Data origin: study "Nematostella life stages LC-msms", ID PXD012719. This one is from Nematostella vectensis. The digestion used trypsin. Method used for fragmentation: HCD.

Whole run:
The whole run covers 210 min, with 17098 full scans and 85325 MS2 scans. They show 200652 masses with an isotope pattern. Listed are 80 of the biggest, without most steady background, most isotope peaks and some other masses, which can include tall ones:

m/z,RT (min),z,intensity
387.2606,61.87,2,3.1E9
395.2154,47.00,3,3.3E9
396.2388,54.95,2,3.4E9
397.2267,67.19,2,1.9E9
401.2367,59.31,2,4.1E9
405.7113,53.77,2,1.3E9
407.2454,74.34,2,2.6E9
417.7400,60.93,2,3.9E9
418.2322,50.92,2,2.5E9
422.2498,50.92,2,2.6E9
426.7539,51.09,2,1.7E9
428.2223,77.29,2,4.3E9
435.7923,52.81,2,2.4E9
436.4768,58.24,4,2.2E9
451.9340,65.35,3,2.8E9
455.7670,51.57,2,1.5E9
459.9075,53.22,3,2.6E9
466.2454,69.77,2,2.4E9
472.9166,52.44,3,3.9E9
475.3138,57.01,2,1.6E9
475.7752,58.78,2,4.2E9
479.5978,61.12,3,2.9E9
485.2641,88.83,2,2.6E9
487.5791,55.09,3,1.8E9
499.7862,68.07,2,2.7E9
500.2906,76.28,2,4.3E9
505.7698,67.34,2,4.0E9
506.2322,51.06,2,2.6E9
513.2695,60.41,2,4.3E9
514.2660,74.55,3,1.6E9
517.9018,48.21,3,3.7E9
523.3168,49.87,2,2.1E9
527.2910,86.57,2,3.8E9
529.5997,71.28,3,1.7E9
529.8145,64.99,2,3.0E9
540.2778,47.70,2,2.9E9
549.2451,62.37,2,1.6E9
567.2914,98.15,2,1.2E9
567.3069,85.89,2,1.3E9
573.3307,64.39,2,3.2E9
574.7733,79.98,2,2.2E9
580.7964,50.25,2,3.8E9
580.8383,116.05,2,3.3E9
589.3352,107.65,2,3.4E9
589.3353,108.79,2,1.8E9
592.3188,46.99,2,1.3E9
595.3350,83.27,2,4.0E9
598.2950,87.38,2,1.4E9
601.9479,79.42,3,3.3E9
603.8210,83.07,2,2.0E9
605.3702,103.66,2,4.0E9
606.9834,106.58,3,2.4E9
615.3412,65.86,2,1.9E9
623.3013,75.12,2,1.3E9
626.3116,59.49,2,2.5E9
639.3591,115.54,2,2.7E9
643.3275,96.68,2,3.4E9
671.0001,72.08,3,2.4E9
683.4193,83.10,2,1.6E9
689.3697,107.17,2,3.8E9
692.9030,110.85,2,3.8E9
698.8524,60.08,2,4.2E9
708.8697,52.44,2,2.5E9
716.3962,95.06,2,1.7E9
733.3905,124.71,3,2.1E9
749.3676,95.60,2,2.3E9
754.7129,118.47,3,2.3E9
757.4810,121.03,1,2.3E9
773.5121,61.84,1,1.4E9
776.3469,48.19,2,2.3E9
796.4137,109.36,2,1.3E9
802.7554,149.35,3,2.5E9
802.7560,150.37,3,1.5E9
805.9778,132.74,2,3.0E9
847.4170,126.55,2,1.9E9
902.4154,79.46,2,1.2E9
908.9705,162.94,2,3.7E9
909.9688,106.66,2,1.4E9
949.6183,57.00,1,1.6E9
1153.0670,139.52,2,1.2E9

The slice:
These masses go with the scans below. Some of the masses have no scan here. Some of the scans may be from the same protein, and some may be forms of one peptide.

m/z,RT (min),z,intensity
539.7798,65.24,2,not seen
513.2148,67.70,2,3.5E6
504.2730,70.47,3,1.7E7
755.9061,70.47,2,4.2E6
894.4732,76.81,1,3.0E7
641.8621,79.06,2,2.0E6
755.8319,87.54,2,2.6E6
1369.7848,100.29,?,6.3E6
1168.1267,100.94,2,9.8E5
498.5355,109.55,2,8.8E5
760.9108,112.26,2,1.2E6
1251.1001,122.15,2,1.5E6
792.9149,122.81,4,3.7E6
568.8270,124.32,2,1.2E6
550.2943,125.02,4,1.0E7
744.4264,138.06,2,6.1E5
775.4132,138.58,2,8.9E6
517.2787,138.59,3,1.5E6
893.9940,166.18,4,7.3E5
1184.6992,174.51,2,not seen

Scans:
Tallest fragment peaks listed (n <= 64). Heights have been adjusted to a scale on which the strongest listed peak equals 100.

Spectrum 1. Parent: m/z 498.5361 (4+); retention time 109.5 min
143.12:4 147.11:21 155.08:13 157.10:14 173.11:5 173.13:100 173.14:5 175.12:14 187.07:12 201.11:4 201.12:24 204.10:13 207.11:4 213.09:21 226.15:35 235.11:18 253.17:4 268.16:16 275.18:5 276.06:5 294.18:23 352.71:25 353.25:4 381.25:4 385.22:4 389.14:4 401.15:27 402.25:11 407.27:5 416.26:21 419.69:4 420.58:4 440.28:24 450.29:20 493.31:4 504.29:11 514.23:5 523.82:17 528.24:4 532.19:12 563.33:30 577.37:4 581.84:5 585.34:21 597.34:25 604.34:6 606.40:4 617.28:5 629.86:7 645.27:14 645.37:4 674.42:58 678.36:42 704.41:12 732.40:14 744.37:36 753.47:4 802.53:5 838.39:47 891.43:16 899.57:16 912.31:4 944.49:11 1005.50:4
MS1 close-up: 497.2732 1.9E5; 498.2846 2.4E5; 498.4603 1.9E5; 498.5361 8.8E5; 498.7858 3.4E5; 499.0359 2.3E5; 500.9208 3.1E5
Candidate: SLIRDFPDFPKPGIIFK picked at isotope +1 (0.99)
Explained peaks:
147.11: y1
294.18: y2
407.27: y3
577.37: y5
674.42: y6
802.53: y7
899.57: y8
450.29: y8(2+)
523.82: y9(2+)
629.86: y11(2+)
597.34: y15(3+)
201.12: b2
585.34: b5
732.40: b6
944.49: b8
173.13: a2
704.41: a6
268.16: internal PGI
381.25: internal PGII
385.22: internal IRD
493.31: internal PKPGI
606.40: internal PKPGII

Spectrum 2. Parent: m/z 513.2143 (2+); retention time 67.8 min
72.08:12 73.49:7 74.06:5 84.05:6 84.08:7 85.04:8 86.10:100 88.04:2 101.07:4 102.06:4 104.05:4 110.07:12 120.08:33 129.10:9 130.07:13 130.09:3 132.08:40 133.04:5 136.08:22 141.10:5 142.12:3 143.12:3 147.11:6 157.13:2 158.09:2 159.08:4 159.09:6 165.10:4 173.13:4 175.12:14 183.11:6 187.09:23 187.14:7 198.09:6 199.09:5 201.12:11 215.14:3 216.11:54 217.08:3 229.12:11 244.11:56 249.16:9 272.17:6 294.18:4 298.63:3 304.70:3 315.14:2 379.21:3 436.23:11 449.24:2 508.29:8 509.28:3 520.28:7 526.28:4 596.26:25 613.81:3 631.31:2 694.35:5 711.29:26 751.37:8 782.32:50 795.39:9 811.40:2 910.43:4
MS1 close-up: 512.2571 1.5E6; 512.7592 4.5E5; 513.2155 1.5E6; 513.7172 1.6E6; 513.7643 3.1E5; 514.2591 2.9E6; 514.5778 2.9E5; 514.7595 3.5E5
Candidate: GWADC(cam)GGFR (0.99)
Explained peaks:
175.12: y1
379.21: y3
436.23: y4
596.26: y5
298.63: y5(2+)
711.29: y6
782.32: y7
244.11: b2
315.14: b3
158.09: y1-NH3
216.11: a2
88.04: imm D
120.08: imm F
133.04: imm C(cam)
159.09: imm W

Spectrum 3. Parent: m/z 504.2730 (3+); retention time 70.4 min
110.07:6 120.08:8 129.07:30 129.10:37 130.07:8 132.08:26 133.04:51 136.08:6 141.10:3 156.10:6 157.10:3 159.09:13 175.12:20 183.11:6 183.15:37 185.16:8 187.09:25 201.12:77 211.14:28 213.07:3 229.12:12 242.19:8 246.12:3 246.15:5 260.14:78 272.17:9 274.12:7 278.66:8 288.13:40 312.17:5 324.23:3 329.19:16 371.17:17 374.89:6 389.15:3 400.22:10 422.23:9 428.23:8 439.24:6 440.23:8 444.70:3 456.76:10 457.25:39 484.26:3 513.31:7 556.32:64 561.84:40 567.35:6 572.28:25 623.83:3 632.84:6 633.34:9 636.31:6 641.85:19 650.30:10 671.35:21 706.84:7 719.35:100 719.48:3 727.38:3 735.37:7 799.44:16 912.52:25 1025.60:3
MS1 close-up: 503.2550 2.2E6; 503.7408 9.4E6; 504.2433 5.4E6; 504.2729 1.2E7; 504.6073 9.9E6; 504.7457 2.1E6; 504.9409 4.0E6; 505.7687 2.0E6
Candidate: DIC(cam)PILKDPNAVR (0.99)
Explained peaks:
175.12: y1
556.32: y5
278.66: y5(2+)
671.35: y6
799.44: y7
400.22: y7(2+)
912.52: y8
456.76: y8(2+)
1025.60: y9
513.31: y9(2+)
561.84: y10(2+)
374.89: y10(3+)
641.85: y11(2+)
428.23: y11(3+)
229.12: b2
389.15: b3
632.84: y11-H2O(2+)
633.34: y11-NH3(2+)
201.12: a2
324.23: internal PIL
371.17: internal IC(cam)P
484.26: internal IC(cam)PI
567.35: internal PILKD
133.04: imm C(cam)

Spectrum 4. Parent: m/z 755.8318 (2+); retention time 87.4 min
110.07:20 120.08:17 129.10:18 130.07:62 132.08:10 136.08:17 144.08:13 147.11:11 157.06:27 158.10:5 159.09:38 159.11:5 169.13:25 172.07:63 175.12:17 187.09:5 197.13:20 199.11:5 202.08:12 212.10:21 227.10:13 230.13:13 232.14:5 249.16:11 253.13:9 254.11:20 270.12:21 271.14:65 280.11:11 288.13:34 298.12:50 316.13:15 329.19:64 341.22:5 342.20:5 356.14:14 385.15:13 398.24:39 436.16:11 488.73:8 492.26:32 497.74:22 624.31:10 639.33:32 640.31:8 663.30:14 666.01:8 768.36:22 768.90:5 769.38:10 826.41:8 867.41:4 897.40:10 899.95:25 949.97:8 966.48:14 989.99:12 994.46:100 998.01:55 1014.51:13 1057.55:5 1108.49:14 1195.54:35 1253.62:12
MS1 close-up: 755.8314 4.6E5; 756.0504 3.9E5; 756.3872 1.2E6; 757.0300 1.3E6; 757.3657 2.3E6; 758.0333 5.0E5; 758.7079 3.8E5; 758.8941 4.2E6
Candidate: EWSNPEEFYPGR (0.99)
Explained peaks:
175.12: y1
232.14: y2
329.19: y3
492.26: y4
639.33: y5
768.36: y6
897.40: y7
994.46: y8
497.74: y8(2+)
1108.49: y9
1195.54: y10
316.13: b2
488.73: y8-H2O(2+)
298.12: b2-H2O
385.15: b3-H2O
288.13: a2
199.11: internal PE-CO
202.08: internal SN
212.10: internal NP
227.10: internal PE
356.14: internal PEE
120.08: imm F
136.08: imm Y
159.09: imm W

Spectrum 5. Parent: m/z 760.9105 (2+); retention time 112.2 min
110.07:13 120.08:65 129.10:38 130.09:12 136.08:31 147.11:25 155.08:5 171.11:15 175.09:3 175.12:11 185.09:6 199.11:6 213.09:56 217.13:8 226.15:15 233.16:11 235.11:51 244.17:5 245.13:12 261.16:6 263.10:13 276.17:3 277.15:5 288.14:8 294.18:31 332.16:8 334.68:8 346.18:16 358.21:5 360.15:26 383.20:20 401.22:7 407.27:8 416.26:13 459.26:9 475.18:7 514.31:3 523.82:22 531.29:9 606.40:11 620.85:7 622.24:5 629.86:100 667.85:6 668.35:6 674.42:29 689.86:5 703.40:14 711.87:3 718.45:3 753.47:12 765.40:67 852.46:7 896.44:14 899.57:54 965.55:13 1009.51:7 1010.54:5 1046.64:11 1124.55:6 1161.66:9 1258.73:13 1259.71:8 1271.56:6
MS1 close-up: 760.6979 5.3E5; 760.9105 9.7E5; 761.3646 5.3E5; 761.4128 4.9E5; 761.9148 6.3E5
Candidate: DFPDFPKPGIIFK (0.99)
Explained peaks:
147.11: y1
294.18: y2
407.27: y3
674.42: y6
899.57: y8
1046.64: y9
523.82: y9(2+)
1161.66: y10
629.86: y11(2+)
703.40: y12(2+)
263.10: b2
360.15: b3
475.18: b4
622.24: b5
129.10: y1-H2O
130.09: y1-NH3
276.17: y2-H2O
277.15: y2-NH3
620.85: y11-H2O(2+)
235.11: a2
332.16: a3
155.08: internal PG
171.11: internal GI
185.09: internal PD-CO
213.09: internal PD
217.13: internal FP-CO
226.15: internal PK
233.16: internal IF-CO
245.13: internal FP
261.16: internal IF
606.40: internal PKPGII
120.08: imm F

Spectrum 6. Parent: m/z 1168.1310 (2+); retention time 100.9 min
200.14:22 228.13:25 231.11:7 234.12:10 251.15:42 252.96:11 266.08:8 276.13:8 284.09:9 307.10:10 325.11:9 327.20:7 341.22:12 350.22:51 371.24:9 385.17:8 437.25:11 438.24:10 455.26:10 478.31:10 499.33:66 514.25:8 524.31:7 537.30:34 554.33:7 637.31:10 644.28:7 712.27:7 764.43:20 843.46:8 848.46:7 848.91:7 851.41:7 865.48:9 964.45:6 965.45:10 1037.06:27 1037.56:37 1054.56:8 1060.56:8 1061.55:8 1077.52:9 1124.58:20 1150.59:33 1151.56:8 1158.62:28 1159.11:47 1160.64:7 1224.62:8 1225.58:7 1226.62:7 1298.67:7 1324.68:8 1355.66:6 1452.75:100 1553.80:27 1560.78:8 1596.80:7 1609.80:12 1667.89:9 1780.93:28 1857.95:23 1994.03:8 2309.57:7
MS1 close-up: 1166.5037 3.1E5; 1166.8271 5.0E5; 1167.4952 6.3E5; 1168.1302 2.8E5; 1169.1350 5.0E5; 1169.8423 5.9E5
Candidate: QVLNVNLTPSVGTYSFDPVRK picked at isotope +1 (0.90)
Explained peaks:
499.33: y4
848.46: y7
1452.75: y13
1553.80: y14
1780.93: y16
1994.03: y18
228.13: b2
341.22: b3
455.26: b4
554.33: b5
437.25: b4-H2O
438.24: b4-NH3
537.30: b5-NH3
764.43: b7-NH3
865.48: b8-NH3
200.14: a2
1158.62: precursor-H2O(2+)
1159.11: precursor-NH3(2+)
327.20: internal VLN

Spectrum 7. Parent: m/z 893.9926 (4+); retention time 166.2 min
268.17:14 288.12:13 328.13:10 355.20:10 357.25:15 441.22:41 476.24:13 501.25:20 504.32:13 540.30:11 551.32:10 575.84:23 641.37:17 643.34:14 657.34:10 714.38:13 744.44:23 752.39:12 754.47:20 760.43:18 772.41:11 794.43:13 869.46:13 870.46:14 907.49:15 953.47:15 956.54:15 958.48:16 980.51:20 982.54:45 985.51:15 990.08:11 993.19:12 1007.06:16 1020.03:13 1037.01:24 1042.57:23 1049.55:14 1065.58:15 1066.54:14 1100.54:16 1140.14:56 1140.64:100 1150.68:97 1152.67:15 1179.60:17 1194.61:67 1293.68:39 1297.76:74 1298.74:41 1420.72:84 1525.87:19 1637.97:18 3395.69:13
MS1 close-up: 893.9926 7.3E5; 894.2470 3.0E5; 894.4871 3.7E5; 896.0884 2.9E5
Candidate: IKQFNIYSAEVPVATC(cam)ILN(deam)IFPWLIHFPLK (0.90)
Explained peaks:
357.25: y3
504.32: y4
641.37: y5
754.47: y6
1150.68: y9
575.84: y9(2+)
1297.76: y10
1525.87: y12
956.54: y15(2+)
1007.06: y16(2+)
1042.57: y17(2+)
1140.64: y19(2+)
744.44: b6
907.49: b7
1065.58: b9
1194.61: b10
1293.68: b11
772.41: b14-NH3(2+)
268.17: internal PVA
288.12: internal SAE

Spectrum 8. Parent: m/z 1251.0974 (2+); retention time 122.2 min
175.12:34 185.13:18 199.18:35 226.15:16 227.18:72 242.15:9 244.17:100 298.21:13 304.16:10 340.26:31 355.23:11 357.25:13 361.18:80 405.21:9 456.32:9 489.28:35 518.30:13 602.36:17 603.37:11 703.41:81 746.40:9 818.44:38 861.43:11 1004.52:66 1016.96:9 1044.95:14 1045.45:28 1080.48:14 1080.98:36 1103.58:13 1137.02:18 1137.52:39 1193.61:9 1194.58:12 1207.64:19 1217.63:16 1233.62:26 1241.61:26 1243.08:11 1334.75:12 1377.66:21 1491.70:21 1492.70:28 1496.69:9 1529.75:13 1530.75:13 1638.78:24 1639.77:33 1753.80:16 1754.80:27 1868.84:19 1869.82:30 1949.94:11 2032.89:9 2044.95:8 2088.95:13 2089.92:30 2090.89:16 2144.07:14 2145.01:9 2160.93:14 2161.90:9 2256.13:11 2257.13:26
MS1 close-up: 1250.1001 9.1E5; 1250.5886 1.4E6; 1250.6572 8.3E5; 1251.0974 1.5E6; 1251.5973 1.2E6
Candidate: unknown
Seems to contain ions of: LLLAGYDDFNC(cam)NVWDTLKGER (2+, m/z 1250.09): y1 175.12, b2 227.18, y2 304.16, b3 340.26, y3 361.18, y4 489.28, y5 602.36, y6 703.41, y7 818.44, b8 861.43, y8 1004.52, y9 1103.58, y10 1217.63, y11 1377.66, y12 1491.70, y13 1638.78, y14 1753.80

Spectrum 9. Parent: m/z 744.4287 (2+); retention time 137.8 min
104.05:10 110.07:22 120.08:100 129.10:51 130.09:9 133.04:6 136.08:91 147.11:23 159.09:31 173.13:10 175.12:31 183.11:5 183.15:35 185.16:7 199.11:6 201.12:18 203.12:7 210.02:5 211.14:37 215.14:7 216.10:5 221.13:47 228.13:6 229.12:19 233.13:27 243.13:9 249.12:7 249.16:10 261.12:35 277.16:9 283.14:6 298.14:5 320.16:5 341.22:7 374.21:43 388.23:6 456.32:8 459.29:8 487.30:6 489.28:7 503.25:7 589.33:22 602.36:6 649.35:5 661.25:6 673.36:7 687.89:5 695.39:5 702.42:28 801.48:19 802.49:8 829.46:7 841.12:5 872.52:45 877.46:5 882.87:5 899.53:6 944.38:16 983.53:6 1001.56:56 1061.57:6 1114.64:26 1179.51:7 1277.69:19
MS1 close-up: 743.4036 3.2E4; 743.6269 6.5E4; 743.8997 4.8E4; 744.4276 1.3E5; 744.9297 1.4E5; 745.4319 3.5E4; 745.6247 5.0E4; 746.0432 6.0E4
Candidate: LPYIEAVIAETLR (0.98)
Explained peaks:
175.12: y1
589.33: y5
702.42: y6
801.48: y7
872.52: y8
1001.56: y9
1114.64: y10
1277.69: y11
687.89: y12(2+)
211.14: b2
374.21: b3
487.30: b4
899.53: b8
183.15: a2
459.29: a4
215.14: internal TL
233.13: internal PY-CO
243.13: internal IE
249.16: internal YI-CO
261.12: internal PY
277.16: internal YI
503.25: internal PYIE
673.36: internal PYIEAV
136.08: imm Y

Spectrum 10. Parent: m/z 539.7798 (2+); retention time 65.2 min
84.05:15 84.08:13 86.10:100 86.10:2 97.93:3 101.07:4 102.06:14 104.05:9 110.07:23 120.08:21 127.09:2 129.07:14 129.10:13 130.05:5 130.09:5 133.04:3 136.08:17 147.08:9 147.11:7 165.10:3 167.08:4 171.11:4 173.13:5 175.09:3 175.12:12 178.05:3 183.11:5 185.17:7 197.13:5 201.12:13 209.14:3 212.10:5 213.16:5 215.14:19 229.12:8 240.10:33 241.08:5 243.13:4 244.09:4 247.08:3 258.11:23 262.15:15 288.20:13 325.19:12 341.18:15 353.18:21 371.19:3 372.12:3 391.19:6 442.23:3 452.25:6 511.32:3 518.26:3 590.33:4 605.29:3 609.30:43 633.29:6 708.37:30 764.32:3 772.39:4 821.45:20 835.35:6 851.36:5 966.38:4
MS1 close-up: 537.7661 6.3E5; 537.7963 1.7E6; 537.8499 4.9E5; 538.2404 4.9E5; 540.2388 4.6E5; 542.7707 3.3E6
Candidate: EQIVAFESR (0.99)
Explained peaks:
175.12: y1
262.15: y2
391.19: y3
609.30: y5
708.37: y6
821.45: y7
258.11: b2
371.19: b3
240.10: b2-H2O
241.08: b2-NH3
353.18: b3-H2O
452.25: b4-H2O
102.06: a1
171.11: internal VA
185.17: internal IV-CO
213.16: internal IV
84.05: imm E-H2O
86.10: imm L/I
101.07: imm Q
120.08: imm F

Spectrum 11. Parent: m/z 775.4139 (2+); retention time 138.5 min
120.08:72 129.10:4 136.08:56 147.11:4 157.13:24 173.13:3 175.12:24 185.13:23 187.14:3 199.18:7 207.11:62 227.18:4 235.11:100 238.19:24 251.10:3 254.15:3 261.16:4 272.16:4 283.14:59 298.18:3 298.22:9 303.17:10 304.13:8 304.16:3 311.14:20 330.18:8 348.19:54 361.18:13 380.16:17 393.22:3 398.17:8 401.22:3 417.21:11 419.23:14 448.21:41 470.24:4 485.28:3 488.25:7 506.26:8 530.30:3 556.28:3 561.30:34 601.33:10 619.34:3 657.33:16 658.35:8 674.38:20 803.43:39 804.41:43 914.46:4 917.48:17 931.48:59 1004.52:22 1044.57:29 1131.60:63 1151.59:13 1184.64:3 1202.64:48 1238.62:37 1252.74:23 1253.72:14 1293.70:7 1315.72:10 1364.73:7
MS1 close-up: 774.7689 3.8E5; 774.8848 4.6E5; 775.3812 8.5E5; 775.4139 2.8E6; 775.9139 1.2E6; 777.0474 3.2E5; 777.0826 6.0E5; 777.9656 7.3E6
Candidate: SFLASLQEIISGER (0.75) or other (0.25)
Explained peaks:
175.12: y1
304.16: y2
361.18: y3
448.21: y4
561.30: y5
674.38: y6
803.43: y7
931.48: y8
1044.57: y9
1131.60: y10
1202.64: y11
1315.72: y12
235.11: b2
348.19: b3
419.23: b4
506.26: b5
619.34: b6
914.46: y8-NH3
330.18: b3-H2O
401.22: b4-H2O
488.25: b5-H2O
601.33: b6-H2O
207.11: a2
157.13: internal LA-CO
185.13: internal LA
199.18: internal II-CO
227.18: internal II
254.15: internal LAS-H2O
261.16: internal FL
272.16: internal LAS
120.08: imm F

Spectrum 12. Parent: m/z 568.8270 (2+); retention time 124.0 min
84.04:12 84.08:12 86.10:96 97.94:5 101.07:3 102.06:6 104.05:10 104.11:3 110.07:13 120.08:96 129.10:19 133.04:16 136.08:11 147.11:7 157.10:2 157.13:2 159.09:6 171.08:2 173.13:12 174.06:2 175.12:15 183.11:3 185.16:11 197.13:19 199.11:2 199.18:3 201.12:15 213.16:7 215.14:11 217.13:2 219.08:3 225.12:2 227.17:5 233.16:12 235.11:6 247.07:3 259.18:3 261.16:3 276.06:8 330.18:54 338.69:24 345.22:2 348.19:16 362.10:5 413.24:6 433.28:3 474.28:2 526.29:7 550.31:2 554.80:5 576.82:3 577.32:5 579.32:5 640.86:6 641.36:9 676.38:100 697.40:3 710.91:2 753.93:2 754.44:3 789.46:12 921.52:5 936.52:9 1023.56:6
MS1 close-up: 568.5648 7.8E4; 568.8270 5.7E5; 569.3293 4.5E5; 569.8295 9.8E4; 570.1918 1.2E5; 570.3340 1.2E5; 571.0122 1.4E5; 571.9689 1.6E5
Candidate: LSFLPFSLGR (0.99)
Explained peaks:
175.12: y1
345.22: y3
579.32: y5
676.38: y6
338.69: y6(2+)
789.46: y7
936.52: y8
1023.56: y9
201.12: b2
348.19: b3
183.11: b2-H2O
330.18: b3-H2O
173.13: a2
233.16: internal FL-CO
235.11: internal SF
261.16: internal FL
86.10: imm L/I
120.08: imm F

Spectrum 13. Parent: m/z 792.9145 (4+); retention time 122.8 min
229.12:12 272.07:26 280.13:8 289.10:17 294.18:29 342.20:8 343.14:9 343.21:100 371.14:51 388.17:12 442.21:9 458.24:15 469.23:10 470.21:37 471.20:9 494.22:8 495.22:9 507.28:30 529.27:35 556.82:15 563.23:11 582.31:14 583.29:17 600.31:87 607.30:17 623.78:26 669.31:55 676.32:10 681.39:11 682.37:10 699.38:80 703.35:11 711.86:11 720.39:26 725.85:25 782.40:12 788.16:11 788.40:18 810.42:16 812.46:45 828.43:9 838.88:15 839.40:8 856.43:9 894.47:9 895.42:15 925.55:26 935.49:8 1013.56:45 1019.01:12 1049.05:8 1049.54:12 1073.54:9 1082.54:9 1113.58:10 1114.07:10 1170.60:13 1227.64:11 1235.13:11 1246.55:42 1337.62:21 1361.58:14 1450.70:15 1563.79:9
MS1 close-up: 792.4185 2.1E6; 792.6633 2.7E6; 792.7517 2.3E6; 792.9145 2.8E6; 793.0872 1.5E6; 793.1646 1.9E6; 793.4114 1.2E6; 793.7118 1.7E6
Candidate: QC(cam)VVLVELEDLN(deam)GKENVDVPC(cam)HVLIKF picked at isotope +1 (0.65) or QC(cam)VVLVELEDLNGKEN(deam)VDVPC(cam)HVLIKF picked at isotope +1 (0.10) or QC(cam)VVLVELEDLNGKENVDVPC(cam)HVLIKF picked at isotope +2 (0.10)
Explained peaks (best match):
294.18: y2
1013.56: y8
507.28: y8(2+)
556.82: y9(2+)
1227.64: y10
935.49: y16(2+)
1049.54: y18(2+)
1114.07: y19(2+)
1170.60: y20(2+)
1235.13: y21(2+)
894.47: y23(3+)
289.10: b2
388.17: b3
600.31: b5
699.38: b6
828.43: b7
272.07: b2-NH3
371.14: b3-NH3
469.23: b4-H2O
470.21: b4-NH3
582.31: b5-H2O
583.29: b5-NH3
682.37: b6-NH3
810.42: b7-H2O
788.16: precursor-H2O(4+)
788.40: precursor-NH3(4+)
229.12: internal VE
494.22: internal VPC(cam)H
607.30: internal PC(cam)HVL
720.39: internal PC(cam)HVLI

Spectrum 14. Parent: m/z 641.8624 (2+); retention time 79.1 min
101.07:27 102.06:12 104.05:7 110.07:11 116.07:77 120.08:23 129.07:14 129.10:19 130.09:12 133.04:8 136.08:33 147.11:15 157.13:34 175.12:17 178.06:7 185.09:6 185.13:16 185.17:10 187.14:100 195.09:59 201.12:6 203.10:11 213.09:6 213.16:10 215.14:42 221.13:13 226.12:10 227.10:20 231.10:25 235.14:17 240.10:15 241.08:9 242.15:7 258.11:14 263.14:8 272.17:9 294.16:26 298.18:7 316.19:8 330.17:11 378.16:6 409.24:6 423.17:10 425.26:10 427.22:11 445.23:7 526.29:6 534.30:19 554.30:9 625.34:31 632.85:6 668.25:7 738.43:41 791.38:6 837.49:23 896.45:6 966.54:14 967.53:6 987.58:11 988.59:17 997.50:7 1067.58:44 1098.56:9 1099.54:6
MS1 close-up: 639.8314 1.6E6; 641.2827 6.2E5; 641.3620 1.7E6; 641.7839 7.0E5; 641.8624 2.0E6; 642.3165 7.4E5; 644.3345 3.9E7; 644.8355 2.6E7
Candidate: TITEVIAEHIR picked at isotope +1 (0.99)
Explained peaks:
175.12: y1
425.26: y3
554.30: y4
625.34: y5
738.43: y6
837.49: y7
966.54: y8
1067.58: y9
534.30: y9(2+)
215.14: b2
316.19: b3
445.23: b4
298.18: b3-H2O
427.22: b4-H2O
526.29: b5-H2O
187.14: a2
632.85: precursor-NH3(2+)
330.17: internal TEV
102.06: imm E
110.07: imm H

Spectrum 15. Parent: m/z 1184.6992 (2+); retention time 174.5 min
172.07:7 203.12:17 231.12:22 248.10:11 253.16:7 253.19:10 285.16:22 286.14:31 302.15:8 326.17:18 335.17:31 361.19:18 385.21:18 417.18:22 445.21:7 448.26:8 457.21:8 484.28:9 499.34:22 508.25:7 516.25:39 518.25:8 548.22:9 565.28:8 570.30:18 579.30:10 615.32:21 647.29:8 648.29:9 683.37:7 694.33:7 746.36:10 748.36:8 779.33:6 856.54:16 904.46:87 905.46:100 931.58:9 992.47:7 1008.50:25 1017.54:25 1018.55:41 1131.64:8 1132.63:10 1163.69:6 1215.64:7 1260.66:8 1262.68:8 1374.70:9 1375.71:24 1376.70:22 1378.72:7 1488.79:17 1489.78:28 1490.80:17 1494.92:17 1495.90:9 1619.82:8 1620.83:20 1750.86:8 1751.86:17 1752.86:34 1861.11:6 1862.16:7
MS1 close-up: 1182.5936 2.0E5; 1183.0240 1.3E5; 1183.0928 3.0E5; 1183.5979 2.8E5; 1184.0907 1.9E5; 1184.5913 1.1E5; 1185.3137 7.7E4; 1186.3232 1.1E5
Candidate: (carb)-GFLFGPLVALNLNLPFIPVRK (0.35) or other (0.65)
Explained peaks:
499.34: y4
856.54: y7
1494.92: y13
248.10: b2
361.19: b3
508.25: b4
565.28: b5

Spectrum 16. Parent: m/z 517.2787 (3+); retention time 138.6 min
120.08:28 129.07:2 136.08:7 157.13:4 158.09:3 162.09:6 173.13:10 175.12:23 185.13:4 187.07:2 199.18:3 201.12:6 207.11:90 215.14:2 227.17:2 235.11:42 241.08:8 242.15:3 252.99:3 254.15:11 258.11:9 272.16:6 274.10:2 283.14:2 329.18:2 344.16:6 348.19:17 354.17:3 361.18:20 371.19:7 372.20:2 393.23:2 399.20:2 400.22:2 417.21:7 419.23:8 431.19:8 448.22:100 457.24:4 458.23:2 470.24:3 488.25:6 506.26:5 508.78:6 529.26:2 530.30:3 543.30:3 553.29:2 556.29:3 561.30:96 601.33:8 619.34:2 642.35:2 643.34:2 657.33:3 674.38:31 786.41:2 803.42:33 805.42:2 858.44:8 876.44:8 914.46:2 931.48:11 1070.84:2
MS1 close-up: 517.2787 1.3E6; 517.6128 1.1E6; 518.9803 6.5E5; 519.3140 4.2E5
Candidate: SFLASLQEIISGER (0.75) or other (0.25)
Explained peaks:
175.12: y1
361.18: y3
448.22: y4
561.30: y5
674.38: y6
803.42: y7
931.48: y8
235.11: b2
348.19: b3
419.23: b4
506.26: b5
619.34: b6
876.44: b8
158.09: y1-NH3
344.16: y3-NH3
431.19: y4-NH3
329.18: y6-NH3(2+)
914.46: y8-NH3
457.24: y8-H2O(2+)
488.25: b5-H2O
601.33: b6-H2O
858.44: b8-H2O
207.11: a2
157.13: internal LA-CO
173.13: internal SL-CO
185.13: internal LA
187.07: internal GE
199.18: internal II-CO
201.12: internal SL
227.17: internal II
242.15: internal LQ
254.15: internal LAS-H2O
258.11: internal QE
272.16: internal LAS
274.10: internal SGE
371.19: internal LQE
400.22: internal ASLQ
458.23: internal SLQE
120.08: imm F

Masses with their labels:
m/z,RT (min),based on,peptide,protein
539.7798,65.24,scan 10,EQIVAFESR,Steroid 21-hydroxylase (A7S0I4)
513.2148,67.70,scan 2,GWADC(cam)GGFR,N.vectensis toxin 4 (A0A5J6K6K4)
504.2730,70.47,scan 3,DIC(cam)PILKDPNAVR,Adenine phosphoribosyltransferase (A7STC7)
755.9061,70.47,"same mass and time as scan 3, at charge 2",DIC(cam)PILKDPNAVR,Adenine phosphoribosyltransferase (A7STC7)
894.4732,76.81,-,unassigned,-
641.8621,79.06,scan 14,TITEVIAEHIR picked at isotope +1,Adenine phosphoribosyltransferase (A7STC7)
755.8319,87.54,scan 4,EWSNPEEFYPGR,Steroid 21-hydroxylase (A7S0I4)
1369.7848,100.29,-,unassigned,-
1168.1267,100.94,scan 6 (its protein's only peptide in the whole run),QVLNVNLTPSVGTYSFDPVRK picked at isotope +1,MHD domain-containing protein (A7SKH6) (rests on one peptide)
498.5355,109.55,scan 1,SLIRDFPDFPKPGIIFK picked at isotope +1,Adenine phosphoribosyltransferase (A7STC7)
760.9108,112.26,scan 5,DFPDFPKPGIIFK,Adenine phosphoribosyltransferase (A7STC7)
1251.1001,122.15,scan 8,unassigned,-
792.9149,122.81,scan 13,QC(cam)VVLVELEDLN(deam)GKENVDVPC(cam)HVLIKF picked at isotope +1 (uncertain),Adenine phosphoribosyltransferase (A7STC7)
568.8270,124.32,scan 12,LSFLPFSLGR,Steroid 21-hydroxylase (A7S0I4)
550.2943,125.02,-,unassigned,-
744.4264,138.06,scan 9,LPYIEAVIAETLR,Steroid 21-hydroxylase (A7S0I4)
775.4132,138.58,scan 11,SFLASLQEIISGER (uncertain),-
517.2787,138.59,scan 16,SFLASLQEIISGER (uncertain),-
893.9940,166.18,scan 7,IKQFNIYSAEVPVATC(cam)ILN(deam)IFPWLIHFPLK,Steroid 21-hydroxylase (A7S0I4)
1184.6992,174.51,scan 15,(carb)-GFLFGPLVALNLNLPFIPVRK (only a guess),"Adenine phosphoribosyltransferase (A7STC7), if the peptide is right"

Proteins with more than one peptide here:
- Scans 1, 3, 5, 13 and 14: 5 peptides of Adenine phosphoribosyltransferase (NEMVEDRAFT_v1g193324, A7STC7). These scans cover residues 20-60 and 160-186 of its 186 residues. Scan 15 may belong here too.
- Scans 4, 7, 9, 10 and 12: 5 peptides of Steroid 21-hydroxylase (NEMVEDRAFT_v1g164939, A7S0I4). These scans cover residues 125-133, 175-204, 323-335, 378-389 and 403-412 of its 472 residues.